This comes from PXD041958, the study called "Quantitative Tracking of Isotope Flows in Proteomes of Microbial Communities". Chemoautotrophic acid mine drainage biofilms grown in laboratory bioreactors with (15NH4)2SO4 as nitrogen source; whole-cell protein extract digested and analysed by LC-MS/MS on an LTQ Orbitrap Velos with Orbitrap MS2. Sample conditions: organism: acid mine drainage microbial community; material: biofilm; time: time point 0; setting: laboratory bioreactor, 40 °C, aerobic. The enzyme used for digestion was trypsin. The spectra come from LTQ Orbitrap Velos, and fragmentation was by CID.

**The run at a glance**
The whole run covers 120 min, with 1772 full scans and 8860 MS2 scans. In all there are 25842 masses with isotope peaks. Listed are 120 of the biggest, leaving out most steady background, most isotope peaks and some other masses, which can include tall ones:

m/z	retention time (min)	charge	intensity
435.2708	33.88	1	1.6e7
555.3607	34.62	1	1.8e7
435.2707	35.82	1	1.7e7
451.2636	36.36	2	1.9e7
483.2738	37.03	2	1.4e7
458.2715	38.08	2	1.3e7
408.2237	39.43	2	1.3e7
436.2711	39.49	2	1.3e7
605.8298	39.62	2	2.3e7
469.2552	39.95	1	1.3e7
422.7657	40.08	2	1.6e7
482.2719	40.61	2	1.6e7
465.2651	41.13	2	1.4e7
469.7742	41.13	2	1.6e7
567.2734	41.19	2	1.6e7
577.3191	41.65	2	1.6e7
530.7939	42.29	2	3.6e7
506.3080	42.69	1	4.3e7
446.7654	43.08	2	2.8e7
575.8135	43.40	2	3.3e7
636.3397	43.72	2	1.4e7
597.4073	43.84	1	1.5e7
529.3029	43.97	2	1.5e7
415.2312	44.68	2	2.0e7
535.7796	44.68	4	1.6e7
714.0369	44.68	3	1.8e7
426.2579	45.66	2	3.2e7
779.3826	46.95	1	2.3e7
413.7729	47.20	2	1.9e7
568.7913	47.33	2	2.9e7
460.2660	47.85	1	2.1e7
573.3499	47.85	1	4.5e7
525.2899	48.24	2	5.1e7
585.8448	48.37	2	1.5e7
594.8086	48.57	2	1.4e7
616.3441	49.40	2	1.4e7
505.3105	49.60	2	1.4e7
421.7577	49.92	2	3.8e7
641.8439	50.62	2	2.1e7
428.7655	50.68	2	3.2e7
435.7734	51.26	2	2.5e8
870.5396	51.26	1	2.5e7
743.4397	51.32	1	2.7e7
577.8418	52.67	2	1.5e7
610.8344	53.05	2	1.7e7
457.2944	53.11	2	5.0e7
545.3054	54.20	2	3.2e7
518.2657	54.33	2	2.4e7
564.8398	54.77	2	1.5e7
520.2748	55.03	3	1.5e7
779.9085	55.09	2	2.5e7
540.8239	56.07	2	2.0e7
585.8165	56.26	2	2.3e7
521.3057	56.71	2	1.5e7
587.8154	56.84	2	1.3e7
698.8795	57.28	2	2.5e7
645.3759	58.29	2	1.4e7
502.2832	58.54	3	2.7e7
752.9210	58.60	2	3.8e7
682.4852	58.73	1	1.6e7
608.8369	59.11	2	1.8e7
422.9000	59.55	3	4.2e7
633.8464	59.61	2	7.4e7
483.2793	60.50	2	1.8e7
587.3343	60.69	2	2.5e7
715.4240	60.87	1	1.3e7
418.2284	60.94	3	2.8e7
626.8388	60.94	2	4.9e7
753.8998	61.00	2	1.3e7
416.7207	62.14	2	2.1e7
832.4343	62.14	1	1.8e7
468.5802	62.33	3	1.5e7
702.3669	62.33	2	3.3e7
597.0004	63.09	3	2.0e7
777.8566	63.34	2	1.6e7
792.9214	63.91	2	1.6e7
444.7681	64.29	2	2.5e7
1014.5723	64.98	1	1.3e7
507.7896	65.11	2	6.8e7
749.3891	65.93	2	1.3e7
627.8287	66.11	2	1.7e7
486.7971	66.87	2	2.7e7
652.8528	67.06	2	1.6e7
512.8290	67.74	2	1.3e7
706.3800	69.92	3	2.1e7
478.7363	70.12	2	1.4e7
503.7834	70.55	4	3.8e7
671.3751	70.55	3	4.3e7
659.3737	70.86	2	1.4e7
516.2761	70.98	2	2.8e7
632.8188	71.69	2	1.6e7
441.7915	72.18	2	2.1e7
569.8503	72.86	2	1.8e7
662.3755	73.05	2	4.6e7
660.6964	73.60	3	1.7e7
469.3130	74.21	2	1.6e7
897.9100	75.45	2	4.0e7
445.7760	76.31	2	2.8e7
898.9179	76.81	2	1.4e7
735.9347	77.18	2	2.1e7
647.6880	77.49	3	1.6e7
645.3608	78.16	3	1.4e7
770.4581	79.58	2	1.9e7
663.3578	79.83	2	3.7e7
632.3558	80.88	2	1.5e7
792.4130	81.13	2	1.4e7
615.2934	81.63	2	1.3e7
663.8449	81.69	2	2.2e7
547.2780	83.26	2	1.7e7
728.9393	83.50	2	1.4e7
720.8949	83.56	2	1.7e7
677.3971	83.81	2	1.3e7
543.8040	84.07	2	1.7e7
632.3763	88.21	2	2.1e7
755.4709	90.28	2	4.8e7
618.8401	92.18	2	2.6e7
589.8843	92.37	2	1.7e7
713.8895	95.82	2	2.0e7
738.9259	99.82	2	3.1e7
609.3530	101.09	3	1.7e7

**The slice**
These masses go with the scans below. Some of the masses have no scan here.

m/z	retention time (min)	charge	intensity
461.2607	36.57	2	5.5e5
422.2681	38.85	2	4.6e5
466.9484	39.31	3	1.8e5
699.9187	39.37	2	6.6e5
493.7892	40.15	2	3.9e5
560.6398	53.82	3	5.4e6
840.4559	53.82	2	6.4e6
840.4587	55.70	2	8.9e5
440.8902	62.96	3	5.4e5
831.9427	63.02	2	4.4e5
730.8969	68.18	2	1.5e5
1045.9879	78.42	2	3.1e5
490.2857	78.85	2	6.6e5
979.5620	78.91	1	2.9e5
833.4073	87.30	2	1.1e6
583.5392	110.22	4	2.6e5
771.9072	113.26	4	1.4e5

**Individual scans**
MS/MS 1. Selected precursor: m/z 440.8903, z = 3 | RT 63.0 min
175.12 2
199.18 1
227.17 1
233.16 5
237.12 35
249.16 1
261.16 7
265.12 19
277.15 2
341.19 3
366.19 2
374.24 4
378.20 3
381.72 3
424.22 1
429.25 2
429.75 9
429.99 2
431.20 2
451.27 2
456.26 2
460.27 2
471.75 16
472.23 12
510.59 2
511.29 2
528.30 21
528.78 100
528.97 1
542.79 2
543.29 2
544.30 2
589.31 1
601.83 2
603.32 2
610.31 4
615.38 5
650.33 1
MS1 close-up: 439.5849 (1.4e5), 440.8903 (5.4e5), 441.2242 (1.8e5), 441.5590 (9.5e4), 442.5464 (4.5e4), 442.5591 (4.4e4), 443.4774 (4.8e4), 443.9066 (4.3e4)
Sequence: TYLFDAYSGRK
Match confidence: 65%
Assigned peaks:
- 233.16: internal-LF-CO
- 237.12: a2
- 249.16: internal-YL-CO
- 261.16: internal-LF
- 265.12: b2
- 277.15: internal-YL
- 341.19: y6++
- 378.20: b3
- 424.22: internal-YLF
- 472.23: y8++
- 528.78: y9++
- 610.31: y10++

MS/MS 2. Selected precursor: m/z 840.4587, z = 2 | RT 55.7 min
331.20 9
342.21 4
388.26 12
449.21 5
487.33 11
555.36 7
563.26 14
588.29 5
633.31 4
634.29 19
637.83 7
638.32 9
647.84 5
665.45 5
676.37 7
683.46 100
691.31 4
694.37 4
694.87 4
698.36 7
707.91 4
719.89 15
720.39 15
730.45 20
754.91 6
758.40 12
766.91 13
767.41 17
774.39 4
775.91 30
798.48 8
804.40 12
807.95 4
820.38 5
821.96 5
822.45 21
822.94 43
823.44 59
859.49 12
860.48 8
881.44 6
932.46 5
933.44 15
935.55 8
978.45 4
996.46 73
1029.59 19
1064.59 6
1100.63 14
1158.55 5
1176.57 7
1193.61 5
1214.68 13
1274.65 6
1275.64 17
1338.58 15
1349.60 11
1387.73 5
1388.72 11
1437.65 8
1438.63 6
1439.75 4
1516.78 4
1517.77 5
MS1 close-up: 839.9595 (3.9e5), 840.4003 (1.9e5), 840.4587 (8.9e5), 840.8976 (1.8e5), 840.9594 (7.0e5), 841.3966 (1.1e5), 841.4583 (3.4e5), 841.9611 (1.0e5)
Sequence: QISHNAGLEGSVVLQK
Match confidence: 99%
Assigned peaks:
- 388.26: y3
- 449.21: b4-NH3
- 487.33: y4
- 563.26: b5-NH3
- 588.29: b12-H2O++
- 633.31: b6-H2O
- 634.29: b6-NH3
- 637.83: b13-H2O++
- 638.32: b13-NH3++
- 676.37: y13++
- 691.31: b7-NH3
- 694.37: b14-H2O++
- 694.87: b14-NH3++
- 719.89: y14++
- 720.39: y14++ isotope
- 730.45: y7
- 758.40: b15-H2O++
- 767.41: b15++
- 804.40: b8-NH3
- 859.49: y8
- 932.46: b9-H2O
- 933.44: b9-NH3
- 1029.59: y10
- 1100.63: y11
- 1176.57: b12-NH3
- 1214.68: y12
- 1274.65: b13-H2O
- 1275.64: b13-NH3
- 1387.73: b14-H2O
- 1388.72: b14-NH3
- 1516.78: b15-NH3

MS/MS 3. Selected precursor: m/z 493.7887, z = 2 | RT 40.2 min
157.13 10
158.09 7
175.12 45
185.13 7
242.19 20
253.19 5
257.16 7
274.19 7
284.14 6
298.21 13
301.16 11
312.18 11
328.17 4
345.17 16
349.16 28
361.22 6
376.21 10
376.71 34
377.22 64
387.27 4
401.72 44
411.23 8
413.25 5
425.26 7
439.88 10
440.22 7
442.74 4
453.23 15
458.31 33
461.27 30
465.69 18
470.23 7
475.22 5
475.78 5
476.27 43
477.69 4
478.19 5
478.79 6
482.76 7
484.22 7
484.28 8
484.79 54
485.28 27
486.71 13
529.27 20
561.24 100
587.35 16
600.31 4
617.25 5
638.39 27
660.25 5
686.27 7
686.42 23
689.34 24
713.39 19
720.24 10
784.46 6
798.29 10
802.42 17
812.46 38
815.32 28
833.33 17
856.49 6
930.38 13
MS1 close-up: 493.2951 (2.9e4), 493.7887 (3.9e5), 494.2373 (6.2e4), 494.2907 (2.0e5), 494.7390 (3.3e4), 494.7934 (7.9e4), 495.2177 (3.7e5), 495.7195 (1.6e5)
Sequence: GSRVQ(deam)AIVR
Match confidence: 99%
Assigned peaks:
- 158.09: y1-NH3
- 175.12: y1
- 257.16: y2-NH3
- 274.19: y2
- 284.14: b3-NH3
- 301.16: b3
- 387.27: y3
- 413.25: y7-NH3++
- 458.31: y4
- 484.79: parent-H2O++
- 485.28: parent-NH3++
- 529.27: b5
- 587.35: y5
- 600.31: b6
- 686.42: y6
- 713.39: b7
- 784.46: a8
- 812.46: b8

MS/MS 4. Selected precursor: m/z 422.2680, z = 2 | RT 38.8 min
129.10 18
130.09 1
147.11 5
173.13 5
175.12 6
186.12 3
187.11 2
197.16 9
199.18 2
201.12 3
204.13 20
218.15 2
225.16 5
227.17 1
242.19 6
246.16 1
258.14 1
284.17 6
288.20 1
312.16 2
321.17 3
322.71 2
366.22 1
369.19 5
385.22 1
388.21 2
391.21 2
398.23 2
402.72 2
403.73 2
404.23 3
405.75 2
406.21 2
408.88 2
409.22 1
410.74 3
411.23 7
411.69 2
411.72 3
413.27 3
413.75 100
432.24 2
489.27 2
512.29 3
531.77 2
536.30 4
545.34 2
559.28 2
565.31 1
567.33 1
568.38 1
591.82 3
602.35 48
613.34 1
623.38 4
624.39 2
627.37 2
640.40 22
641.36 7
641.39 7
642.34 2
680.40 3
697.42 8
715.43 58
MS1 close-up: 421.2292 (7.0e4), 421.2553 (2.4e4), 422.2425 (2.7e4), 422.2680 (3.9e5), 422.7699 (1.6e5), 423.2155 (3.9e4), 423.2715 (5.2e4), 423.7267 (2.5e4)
Sequence: KIGIVEGK
Match confidence: 99%
Assigned peaks:
- 129.10: y1-H2O
- 130.09: y1-NH3
- 147.11: y1
- 186.12: y2-H2O
- 187.11: y2-NH3
- 204.13: y2
- 225.16: b2-NH3
- 242.19: b2
- 413.75: parent-NH3++
- 432.24: y4
- 602.35: y6
- 623.38: b6-NH3
- 640.40: b6
- 680.40: b7-NH3
- 697.42: b7
- 715.43: y7

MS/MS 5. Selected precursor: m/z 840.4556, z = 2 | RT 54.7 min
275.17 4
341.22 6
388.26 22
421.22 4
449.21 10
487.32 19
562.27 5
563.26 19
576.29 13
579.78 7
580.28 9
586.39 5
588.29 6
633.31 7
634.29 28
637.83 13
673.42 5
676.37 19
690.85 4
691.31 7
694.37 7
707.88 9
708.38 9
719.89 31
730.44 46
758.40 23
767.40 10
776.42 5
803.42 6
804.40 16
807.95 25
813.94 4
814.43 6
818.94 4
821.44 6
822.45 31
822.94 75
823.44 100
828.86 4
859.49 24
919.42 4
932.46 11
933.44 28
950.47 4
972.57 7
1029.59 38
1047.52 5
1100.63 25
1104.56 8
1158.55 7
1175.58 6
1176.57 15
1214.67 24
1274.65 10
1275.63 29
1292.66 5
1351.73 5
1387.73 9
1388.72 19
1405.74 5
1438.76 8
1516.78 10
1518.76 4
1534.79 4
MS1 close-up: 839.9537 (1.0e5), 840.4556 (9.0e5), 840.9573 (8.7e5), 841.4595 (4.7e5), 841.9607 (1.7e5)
Same precursor as scan 2. The peaks in common include that scan's y4, y7, y8, y10, y11, y12, y13++ and y14++.
Sequence: QISHNAGLEGSVVLQK
Match confidence: 99%
Assigned peaks:
- 275.17: y2
- 341.22: internal-VLQ
- 388.26: y3
- 449.21: b4-NH3
- 487.32: y4
- 562.27: b5-H2O
- 563.26: b5-NH3
- 580.28: b5
- 586.39: y5
- 588.29: b12-H2O++
- 633.31: b6-H2O
- 634.29: b6-NH3
- 637.83: b13-H2O++
- 673.42: y6
- 676.37: y13++
- 691.31: b7-NH3
- 694.37: b14-H2O++
- 719.89: y14++
- 730.44: y7
- 758.40: b15-H2O++
- 767.40: b15++
- 803.42: b8-H2O
- 804.40: b8-NH3
- 859.49: y8
- 932.46: b9-H2O
- 933.44: b9-NH3
- 950.47: b9
- 972.57: y9
- 1029.59: y10
- 1100.63: y11
- 1175.58: b12-H2O
- 1176.57: b12-NH3
- 1214.67: y12
- 1274.65: b13-H2O
- 1275.63: b13-NH3
- 1292.66: b13
- 1351.73: y13
- 1387.73: b14-H2O
- 1388.72: b14-NH3
- 1405.74: b14
- 1438.76: y14
- 1516.78: b15-NH3

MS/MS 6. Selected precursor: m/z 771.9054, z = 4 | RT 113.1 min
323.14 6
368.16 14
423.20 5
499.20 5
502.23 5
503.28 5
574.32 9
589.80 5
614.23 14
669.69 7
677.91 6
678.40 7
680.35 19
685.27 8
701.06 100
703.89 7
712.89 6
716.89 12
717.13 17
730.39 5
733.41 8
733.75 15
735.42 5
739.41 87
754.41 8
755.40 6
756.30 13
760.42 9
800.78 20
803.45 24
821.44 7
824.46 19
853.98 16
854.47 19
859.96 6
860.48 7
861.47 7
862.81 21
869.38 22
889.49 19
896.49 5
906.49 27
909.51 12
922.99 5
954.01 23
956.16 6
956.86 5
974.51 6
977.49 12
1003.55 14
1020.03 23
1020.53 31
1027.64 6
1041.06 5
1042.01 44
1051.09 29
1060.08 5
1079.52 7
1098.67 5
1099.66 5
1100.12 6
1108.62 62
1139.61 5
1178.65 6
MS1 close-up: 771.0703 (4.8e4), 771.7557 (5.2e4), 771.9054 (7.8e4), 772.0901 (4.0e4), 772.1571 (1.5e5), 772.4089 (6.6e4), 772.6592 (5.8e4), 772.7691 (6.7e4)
Sequence: YGFMN(deam)AALPIVEATGTLRPLVDHEDLLK
Match confidence: 98%
Assigned peaks:
- 368.16: b3
- 499.20: b4
- 614.23: b5
- 685.27: b6
- 716.89: y26++++
- 717.13: y26++++ isotope
- 739.41: y20+++
- 754.41: y6
- 756.30: b7
- 800.78: y22+++
- 803.45: y14++
- 824.46: y23+++
- 853.98: y15++
- 854.47: y15++ isotope
- 862.81: y24+++
- 869.38: b8
- 889.49: y16++
- 906.49: y25+++
- 954.01: y17++
- 974.51: y27+++
- 1003.55: y18++
- 1051.09: y19-H2O++
- 1060.08: y19++
- 1079.52: b10
- 1100.12: y20-NH3++
- 1108.62: y20++
- 1178.65: y10

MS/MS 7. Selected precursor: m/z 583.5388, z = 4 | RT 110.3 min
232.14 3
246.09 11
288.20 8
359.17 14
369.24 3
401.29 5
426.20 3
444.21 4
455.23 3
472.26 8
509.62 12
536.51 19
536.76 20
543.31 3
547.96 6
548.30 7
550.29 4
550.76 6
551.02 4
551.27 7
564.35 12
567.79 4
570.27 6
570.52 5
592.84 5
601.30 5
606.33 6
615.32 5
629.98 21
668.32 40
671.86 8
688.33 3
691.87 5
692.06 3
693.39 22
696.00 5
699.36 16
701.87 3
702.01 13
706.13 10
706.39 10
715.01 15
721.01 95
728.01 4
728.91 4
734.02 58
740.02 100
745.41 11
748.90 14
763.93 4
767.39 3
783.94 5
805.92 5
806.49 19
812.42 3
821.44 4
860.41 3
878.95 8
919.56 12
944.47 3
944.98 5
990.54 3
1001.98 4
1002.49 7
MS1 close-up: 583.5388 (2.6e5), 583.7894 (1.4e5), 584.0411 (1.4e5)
Sequence: LGGTDMDDAIIKYLMDEFKR
Match confidence: 99%
Assigned peaks:
- 426.20: b5-H2O
- 444.21: b5
- 509.62: y12+++
- 547.96: y13+++
- 548.30: y13+++ isotope
- 551.27: y8++
- 615.32: y9++
- 629.98: y15+++
- 668.32: y16+++
- 671.86: y10++
- 688.33: b13-H2O++
- 702.01: y17+++
- 721.01: y18+++
- 740.02: y19+++
- 763.93: y12++
- 821.44: y13++
- 878.95: y14++
- 944.47: y15++
- 1001.98: y16++

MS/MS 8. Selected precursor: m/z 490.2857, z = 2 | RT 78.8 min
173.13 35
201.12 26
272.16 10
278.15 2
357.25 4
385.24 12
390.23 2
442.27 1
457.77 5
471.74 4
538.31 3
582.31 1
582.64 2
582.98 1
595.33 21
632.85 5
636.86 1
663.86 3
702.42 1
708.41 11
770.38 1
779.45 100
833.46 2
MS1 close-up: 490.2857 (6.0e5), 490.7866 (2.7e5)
Sequence: TVAIGFLMK
Match confidence: 99%
Assigned peaks:
- 173.13: a2
- 201.12: b2
- 272.16: b3
- 278.15: y2
- 357.25: a4
- 385.24: b4
- 390.23: y7++
- 442.27: b5
- 538.31: y4
- 595.33: y5
- 702.42: b7
- 708.41: y6
- 779.45: y7
- 833.46: b8

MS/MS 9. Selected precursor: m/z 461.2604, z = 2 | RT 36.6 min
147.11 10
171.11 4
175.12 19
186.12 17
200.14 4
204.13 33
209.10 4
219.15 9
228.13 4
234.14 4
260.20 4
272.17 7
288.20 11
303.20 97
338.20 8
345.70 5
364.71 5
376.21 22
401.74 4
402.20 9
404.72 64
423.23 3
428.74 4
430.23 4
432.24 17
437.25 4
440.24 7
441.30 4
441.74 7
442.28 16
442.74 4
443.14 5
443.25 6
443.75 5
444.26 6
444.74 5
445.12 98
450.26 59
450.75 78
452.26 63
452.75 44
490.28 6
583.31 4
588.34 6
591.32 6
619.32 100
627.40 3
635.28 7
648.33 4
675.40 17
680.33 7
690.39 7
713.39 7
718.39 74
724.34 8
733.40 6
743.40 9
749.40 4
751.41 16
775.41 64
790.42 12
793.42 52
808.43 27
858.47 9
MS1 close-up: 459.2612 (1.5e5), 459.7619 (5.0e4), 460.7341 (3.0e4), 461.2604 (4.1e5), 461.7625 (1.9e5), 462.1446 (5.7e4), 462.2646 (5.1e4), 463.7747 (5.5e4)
Sequence: IGYREVGK
Match confidence: 99%
Assigned peaks:
- 147.11: y1
- 171.11: b2
- 186.12: y2-H2O
- 204.13: y2
- 303.20: y3
- 376.21: y6++
- 404.72: y7++
- 432.24: y4
- 452.26: parent-H2O++
- 452.75: parent-NH3++
- 490.28: b4
- 588.34: y5
- 591.32: a5
- 619.32: b5
- 690.39: a6
- 718.39: b6
- 733.40: y6-H2O
- 751.41: y6
- 775.41: b7
- 790.42: y7-H2O
- 808.43: y7

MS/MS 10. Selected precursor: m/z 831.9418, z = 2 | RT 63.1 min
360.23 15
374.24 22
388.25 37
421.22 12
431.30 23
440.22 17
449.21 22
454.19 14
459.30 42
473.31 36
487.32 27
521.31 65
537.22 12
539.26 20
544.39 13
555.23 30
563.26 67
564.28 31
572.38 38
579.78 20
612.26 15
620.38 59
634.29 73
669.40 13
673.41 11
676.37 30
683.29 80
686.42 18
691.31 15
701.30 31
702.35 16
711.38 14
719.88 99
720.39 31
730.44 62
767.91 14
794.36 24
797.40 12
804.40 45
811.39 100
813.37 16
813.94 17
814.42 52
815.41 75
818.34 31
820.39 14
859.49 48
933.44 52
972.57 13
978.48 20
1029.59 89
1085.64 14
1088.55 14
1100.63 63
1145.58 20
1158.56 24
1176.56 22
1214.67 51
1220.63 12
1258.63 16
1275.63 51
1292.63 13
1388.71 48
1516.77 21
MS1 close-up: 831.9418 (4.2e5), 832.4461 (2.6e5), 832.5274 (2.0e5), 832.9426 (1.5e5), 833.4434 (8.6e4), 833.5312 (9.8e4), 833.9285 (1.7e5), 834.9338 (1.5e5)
Relative to scan 5, this peptide measures about 17.03 Da lighter. The peaks in common include scan 5's y7, y8, y9, y10, y11, y12, y13++ and y14++. Shifted by that mass: scan 5's b5 to 563.26, b9 to 933.44, b13 to 1275.63, b14 to 1388.71.
Sequence: (pyro)-QISHNAGLEGSVVLQK
Match confidence: 99%
Assigned peaks:
- 388.25: y3
- 421.22: a4
- 449.21: b4
- 487.32: y4
- 563.26: b5
- 579.78: b12-H2O++
- 634.29: b6
- 676.37: y13++
- 691.31: b7
- 711.38: y14-NH3++
- 719.88: y14++
- 730.44: y7
- 767.91: y15-NH3++
- 804.40: b8
- 859.49: y8
- 933.44: b9
- 972.57: y9
- 1029.59: y10
- 1100.63: y11
- 1158.56: b12-H2O
- 1176.56: b12
- 1214.67: y12
- 1275.63: b13
- 1388.71: b14
- 1516.77: b15

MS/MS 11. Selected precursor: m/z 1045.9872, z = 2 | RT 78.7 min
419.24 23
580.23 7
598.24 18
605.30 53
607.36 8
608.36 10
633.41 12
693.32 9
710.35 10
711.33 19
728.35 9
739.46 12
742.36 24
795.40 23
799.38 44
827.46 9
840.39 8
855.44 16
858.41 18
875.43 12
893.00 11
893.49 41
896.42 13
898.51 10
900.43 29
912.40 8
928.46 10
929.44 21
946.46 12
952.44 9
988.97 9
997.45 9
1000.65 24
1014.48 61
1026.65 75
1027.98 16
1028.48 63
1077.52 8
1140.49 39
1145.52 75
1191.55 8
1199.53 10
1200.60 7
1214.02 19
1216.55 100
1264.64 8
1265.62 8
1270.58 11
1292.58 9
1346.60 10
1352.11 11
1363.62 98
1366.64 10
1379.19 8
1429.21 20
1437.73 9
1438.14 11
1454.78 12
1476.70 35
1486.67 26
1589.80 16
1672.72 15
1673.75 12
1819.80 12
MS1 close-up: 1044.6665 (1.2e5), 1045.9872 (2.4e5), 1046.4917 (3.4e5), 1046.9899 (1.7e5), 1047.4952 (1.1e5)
Sequence: NGQSDLLFAMNTGHGEFPR
Match confidence: 99%
Assigned peaks:
- 419.24: y3
- 598.24: b6-NH3
- 605.30: y5
- 710.35: b7-H2O
- 711.33: b7-NH3
- 728.35: b7
- 742.36: y6
- 795.40: y14++
- 799.38: y7
- 858.41: b8-NH3
- 875.43: b8
- 896.42: y16++
- 900.43: y8
- 928.46: b9-H2O
- 929.44: b9-NH3
- 946.46: b9
- 988.97: y18++
- 997.45: y9-NH3
- 1014.48: y9
- 1145.52: y10
- 1191.55: b11
- 1199.53: y11-NH3
- 1216.55: y11
- 1292.58: b12
- 1346.60: y12-NH3
- 1363.62: y12
- 1476.70: y13
- 1486.67: b14
- 1589.80: y14
- 1672.72: b16
- 1819.80: b17

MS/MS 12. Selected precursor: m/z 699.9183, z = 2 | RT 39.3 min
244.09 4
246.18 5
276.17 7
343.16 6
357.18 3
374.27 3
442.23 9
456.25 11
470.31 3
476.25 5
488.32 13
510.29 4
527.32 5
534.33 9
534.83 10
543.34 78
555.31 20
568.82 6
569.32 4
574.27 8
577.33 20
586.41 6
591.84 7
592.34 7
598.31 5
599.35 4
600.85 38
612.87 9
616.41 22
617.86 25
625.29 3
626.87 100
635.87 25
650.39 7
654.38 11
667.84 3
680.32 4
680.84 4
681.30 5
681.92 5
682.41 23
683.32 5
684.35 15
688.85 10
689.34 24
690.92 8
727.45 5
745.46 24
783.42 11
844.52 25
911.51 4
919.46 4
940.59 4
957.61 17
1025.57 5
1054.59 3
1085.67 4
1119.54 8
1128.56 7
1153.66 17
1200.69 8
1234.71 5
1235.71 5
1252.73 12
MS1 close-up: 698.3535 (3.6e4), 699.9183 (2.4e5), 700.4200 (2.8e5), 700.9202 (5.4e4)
Sequence: VVDGALVEKNKVK
Match confidence: 99%
Assigned peaks:
- 244.09: internal-DGA
- 246.18: y2
- 343.16: internal-VDGA
- 357.18: internal-DGAL
- 374.27: y3
- 442.23: b5
- 488.32: y4
- 527.32: a6
- 534.33: y10-H2O++
- 534.83: y10-H2O++ isotope
- 543.34: y10++
- 555.31: b6
- 568.82: b11-NH3++
- 577.33: b11++
- 591.84: y11-H2O++
- 592.34: y11-NH3++
- 600.85: y11++
- 616.41: y5
- 617.86: b12-H2O++
- 626.87: b12++
- 650.39: y12++
- 654.38: b7
- 690.92: parent-H2O++
- 727.45: y6-H2O
- 745.46: y6
- 783.42: b8
- 844.52: y7
- 911.51: b9
- 940.59: y8-NH3
- 957.61: y8
- 1025.57: b10
- 1085.67: y10
- 1153.66: b11
- 1200.69: y11
- 1234.71: b12-H2O
- 1235.71: b12-NH3
- 1252.73: b12

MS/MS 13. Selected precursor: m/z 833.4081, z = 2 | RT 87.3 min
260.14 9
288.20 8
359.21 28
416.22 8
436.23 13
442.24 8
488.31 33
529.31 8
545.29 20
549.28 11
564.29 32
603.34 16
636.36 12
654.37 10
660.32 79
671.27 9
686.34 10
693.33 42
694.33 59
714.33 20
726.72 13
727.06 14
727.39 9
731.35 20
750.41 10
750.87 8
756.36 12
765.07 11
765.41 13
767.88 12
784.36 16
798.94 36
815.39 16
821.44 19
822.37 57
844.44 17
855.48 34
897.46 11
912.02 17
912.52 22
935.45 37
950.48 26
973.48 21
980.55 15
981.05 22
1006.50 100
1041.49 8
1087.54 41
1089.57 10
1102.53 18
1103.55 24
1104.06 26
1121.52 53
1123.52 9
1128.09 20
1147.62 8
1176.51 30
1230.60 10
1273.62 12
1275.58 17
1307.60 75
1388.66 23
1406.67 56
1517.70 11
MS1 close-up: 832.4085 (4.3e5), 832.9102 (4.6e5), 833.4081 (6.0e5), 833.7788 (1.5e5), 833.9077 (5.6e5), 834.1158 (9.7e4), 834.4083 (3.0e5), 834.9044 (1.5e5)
Sequence: MKVWDAIEEQFNR
Match confidence: 99%
Assigned peaks:
- 260.14: b2
- 359.21: b3
- 436.23: y3
- 545.29: b4
- 564.29: y4
- 660.32: b5
- 693.33: y5
- 714.33: b6-NH3
- 731.35: b6
- 767.88: y12++
- 822.37: y6
- 844.44: b7
- 935.45: y7
- 973.48: b8
- 1006.50: y8
- 1102.53: b9
- 1121.52: y9
- 1230.60: b10
- 1307.60: y10
- 1388.66: y11-H2O
- 1406.67: y11

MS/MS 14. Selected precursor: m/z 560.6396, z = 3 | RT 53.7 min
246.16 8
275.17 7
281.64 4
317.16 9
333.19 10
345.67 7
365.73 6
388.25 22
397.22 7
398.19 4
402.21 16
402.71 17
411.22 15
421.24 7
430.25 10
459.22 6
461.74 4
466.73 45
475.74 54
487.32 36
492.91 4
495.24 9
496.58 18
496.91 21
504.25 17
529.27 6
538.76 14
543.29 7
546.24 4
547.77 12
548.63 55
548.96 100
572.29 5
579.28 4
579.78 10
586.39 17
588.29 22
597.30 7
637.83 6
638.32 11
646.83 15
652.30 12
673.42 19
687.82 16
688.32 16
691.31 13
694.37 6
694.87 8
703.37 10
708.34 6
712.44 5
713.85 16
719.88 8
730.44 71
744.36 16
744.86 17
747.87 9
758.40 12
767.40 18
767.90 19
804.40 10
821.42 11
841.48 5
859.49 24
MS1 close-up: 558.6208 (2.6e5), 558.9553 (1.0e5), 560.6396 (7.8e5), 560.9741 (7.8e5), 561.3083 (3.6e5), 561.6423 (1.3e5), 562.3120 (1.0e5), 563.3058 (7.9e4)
The same neutral mass as scan 5, in a different charge state. Shared peaks include scan 5's y2, y3, y4, y5, y6, y7, y8 and y14++.
Sequence: QISHNAGLEGSVVLQK
Match confidence: 99%
Assigned peaks:
- 275.17: y2
- 281.64: b5-H2O++
- 317.16: b6-H2O++
- 345.67: b7-H2O++
- 365.73: y7++
- 388.25: y3
- 402.21: b8-H2O++
- 402.71: b8-NH3++
- 411.22: b8++
- 421.24: y8-H2O++
- 430.25: y8++
- 466.73: b9-H2O++
- 475.74: b9++
- 487.32: y4
- 495.24: b10-H2O++
- 504.25: b10++
- 538.76: b11-H2O++
- 547.77: b11++
- 586.39: y5
- 588.29: b12-H2O++
- 597.30: b12++
- 637.83: b13-H2O++
- 638.32: b13-NH3++
- 646.83: b13++
- 673.42: y6
- 691.31: b7-NH3
- 694.37: b14-H2O++
- 694.87: b14-NH3++
- 703.37: b14++
- 708.34: b7
- 712.44: y7-H2O
- 719.88: y14++
- 730.44: y7
- 758.40: b15-H2O++
- 767.40: b15++
- 767.90: b15++ isotope
- 804.40: b8-NH3
- 821.42: b8
- 841.48: y8-H2O
- 859.49: y8

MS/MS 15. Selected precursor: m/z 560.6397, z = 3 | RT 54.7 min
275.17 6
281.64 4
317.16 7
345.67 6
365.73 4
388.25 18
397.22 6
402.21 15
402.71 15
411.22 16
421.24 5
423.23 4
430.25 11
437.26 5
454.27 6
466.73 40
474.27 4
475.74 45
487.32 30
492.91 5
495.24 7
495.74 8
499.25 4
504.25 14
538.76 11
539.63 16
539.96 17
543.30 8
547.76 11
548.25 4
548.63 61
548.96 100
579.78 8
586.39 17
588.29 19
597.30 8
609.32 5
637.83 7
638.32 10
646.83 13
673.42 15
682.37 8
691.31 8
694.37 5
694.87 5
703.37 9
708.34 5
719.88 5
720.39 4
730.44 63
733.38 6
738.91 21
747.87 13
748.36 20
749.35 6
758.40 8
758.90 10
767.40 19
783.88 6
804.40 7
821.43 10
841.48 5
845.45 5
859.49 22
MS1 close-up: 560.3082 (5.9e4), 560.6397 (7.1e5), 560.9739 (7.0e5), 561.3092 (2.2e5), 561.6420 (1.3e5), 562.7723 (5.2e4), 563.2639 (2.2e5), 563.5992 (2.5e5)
The same precursor as scan 14. The peaks in common include scan 14's y4, y5, y6, y7, y7++, y8, y8++ and y14++.
Sequence: QISHNAGLEGSVVLQK
Match confidence: 99%
Assigned peaks:
- 275.17: y2
- 281.64: b5-H2O++
- 317.16: b6-H2O++
- 345.67: b7-H2O++
- 365.73: y7++
- 388.25: y3
- 402.21: b8-H2O++
- 402.71: b8-NH3++
- 411.22: b8++
- 421.24: y8-H2O++
- 430.25: y8++
- 466.73: b9-H2O++
- 475.74: b9++
- 487.32: y4
- 495.24: b10-H2O++
- 495.74: b10-NH3++
- 504.25: b10++
- 538.76: b11-H2O++
- 547.76: b11++
- 586.39: y5
- 588.29: b12-H2O++
- 597.30: b12++
- 637.83: b13-H2O++
- 638.32: b13-NH3++
- 646.83: b13++
- 673.42: y6
- 691.31: b7-NH3
- 694.37: b14-H2O++
- 694.87: b14-NH3++
- 703.37: b14++
- 708.34: b7
- 719.88: y14++
- 730.44: y7
- 758.40: b15-H2O++
- 758.90: b15-NH3++
- 767.40: b15++
- 804.40: b8-NH3
- 821.43: b8
- 841.48: y8-H2O
- 859.49: y8

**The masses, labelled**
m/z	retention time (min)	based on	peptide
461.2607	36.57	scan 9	IGYREVGK
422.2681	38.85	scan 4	KIGIVEGK
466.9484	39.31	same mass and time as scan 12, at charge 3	VVDGALVEKNKVK
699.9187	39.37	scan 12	VVDGALVEKNKVK
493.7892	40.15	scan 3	GSRVQ(deam)AIVR
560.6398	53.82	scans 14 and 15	QISHNAGLEGSVVLQK
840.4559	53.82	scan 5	QISHNAGLEGSVVLQK
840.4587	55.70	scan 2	QISHNAGLEGSVVLQK
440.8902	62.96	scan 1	TYLFDAYSGRK (uncertain)
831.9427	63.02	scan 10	(pyro)-QISHNAGLEGSVVLQK
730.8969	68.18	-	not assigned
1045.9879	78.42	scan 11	NGQSDLLFAMNTGHGEFPR
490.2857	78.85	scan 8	TVAIGFLMK
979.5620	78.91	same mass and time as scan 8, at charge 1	TVAIGFLMK
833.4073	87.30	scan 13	MKVWDAIEEQFNR
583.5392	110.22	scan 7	LGGTDMDDAIIKYLMDEFKR
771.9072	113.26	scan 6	YGFMN(deam)AALPIVEATGTLRPLVDHEDLLK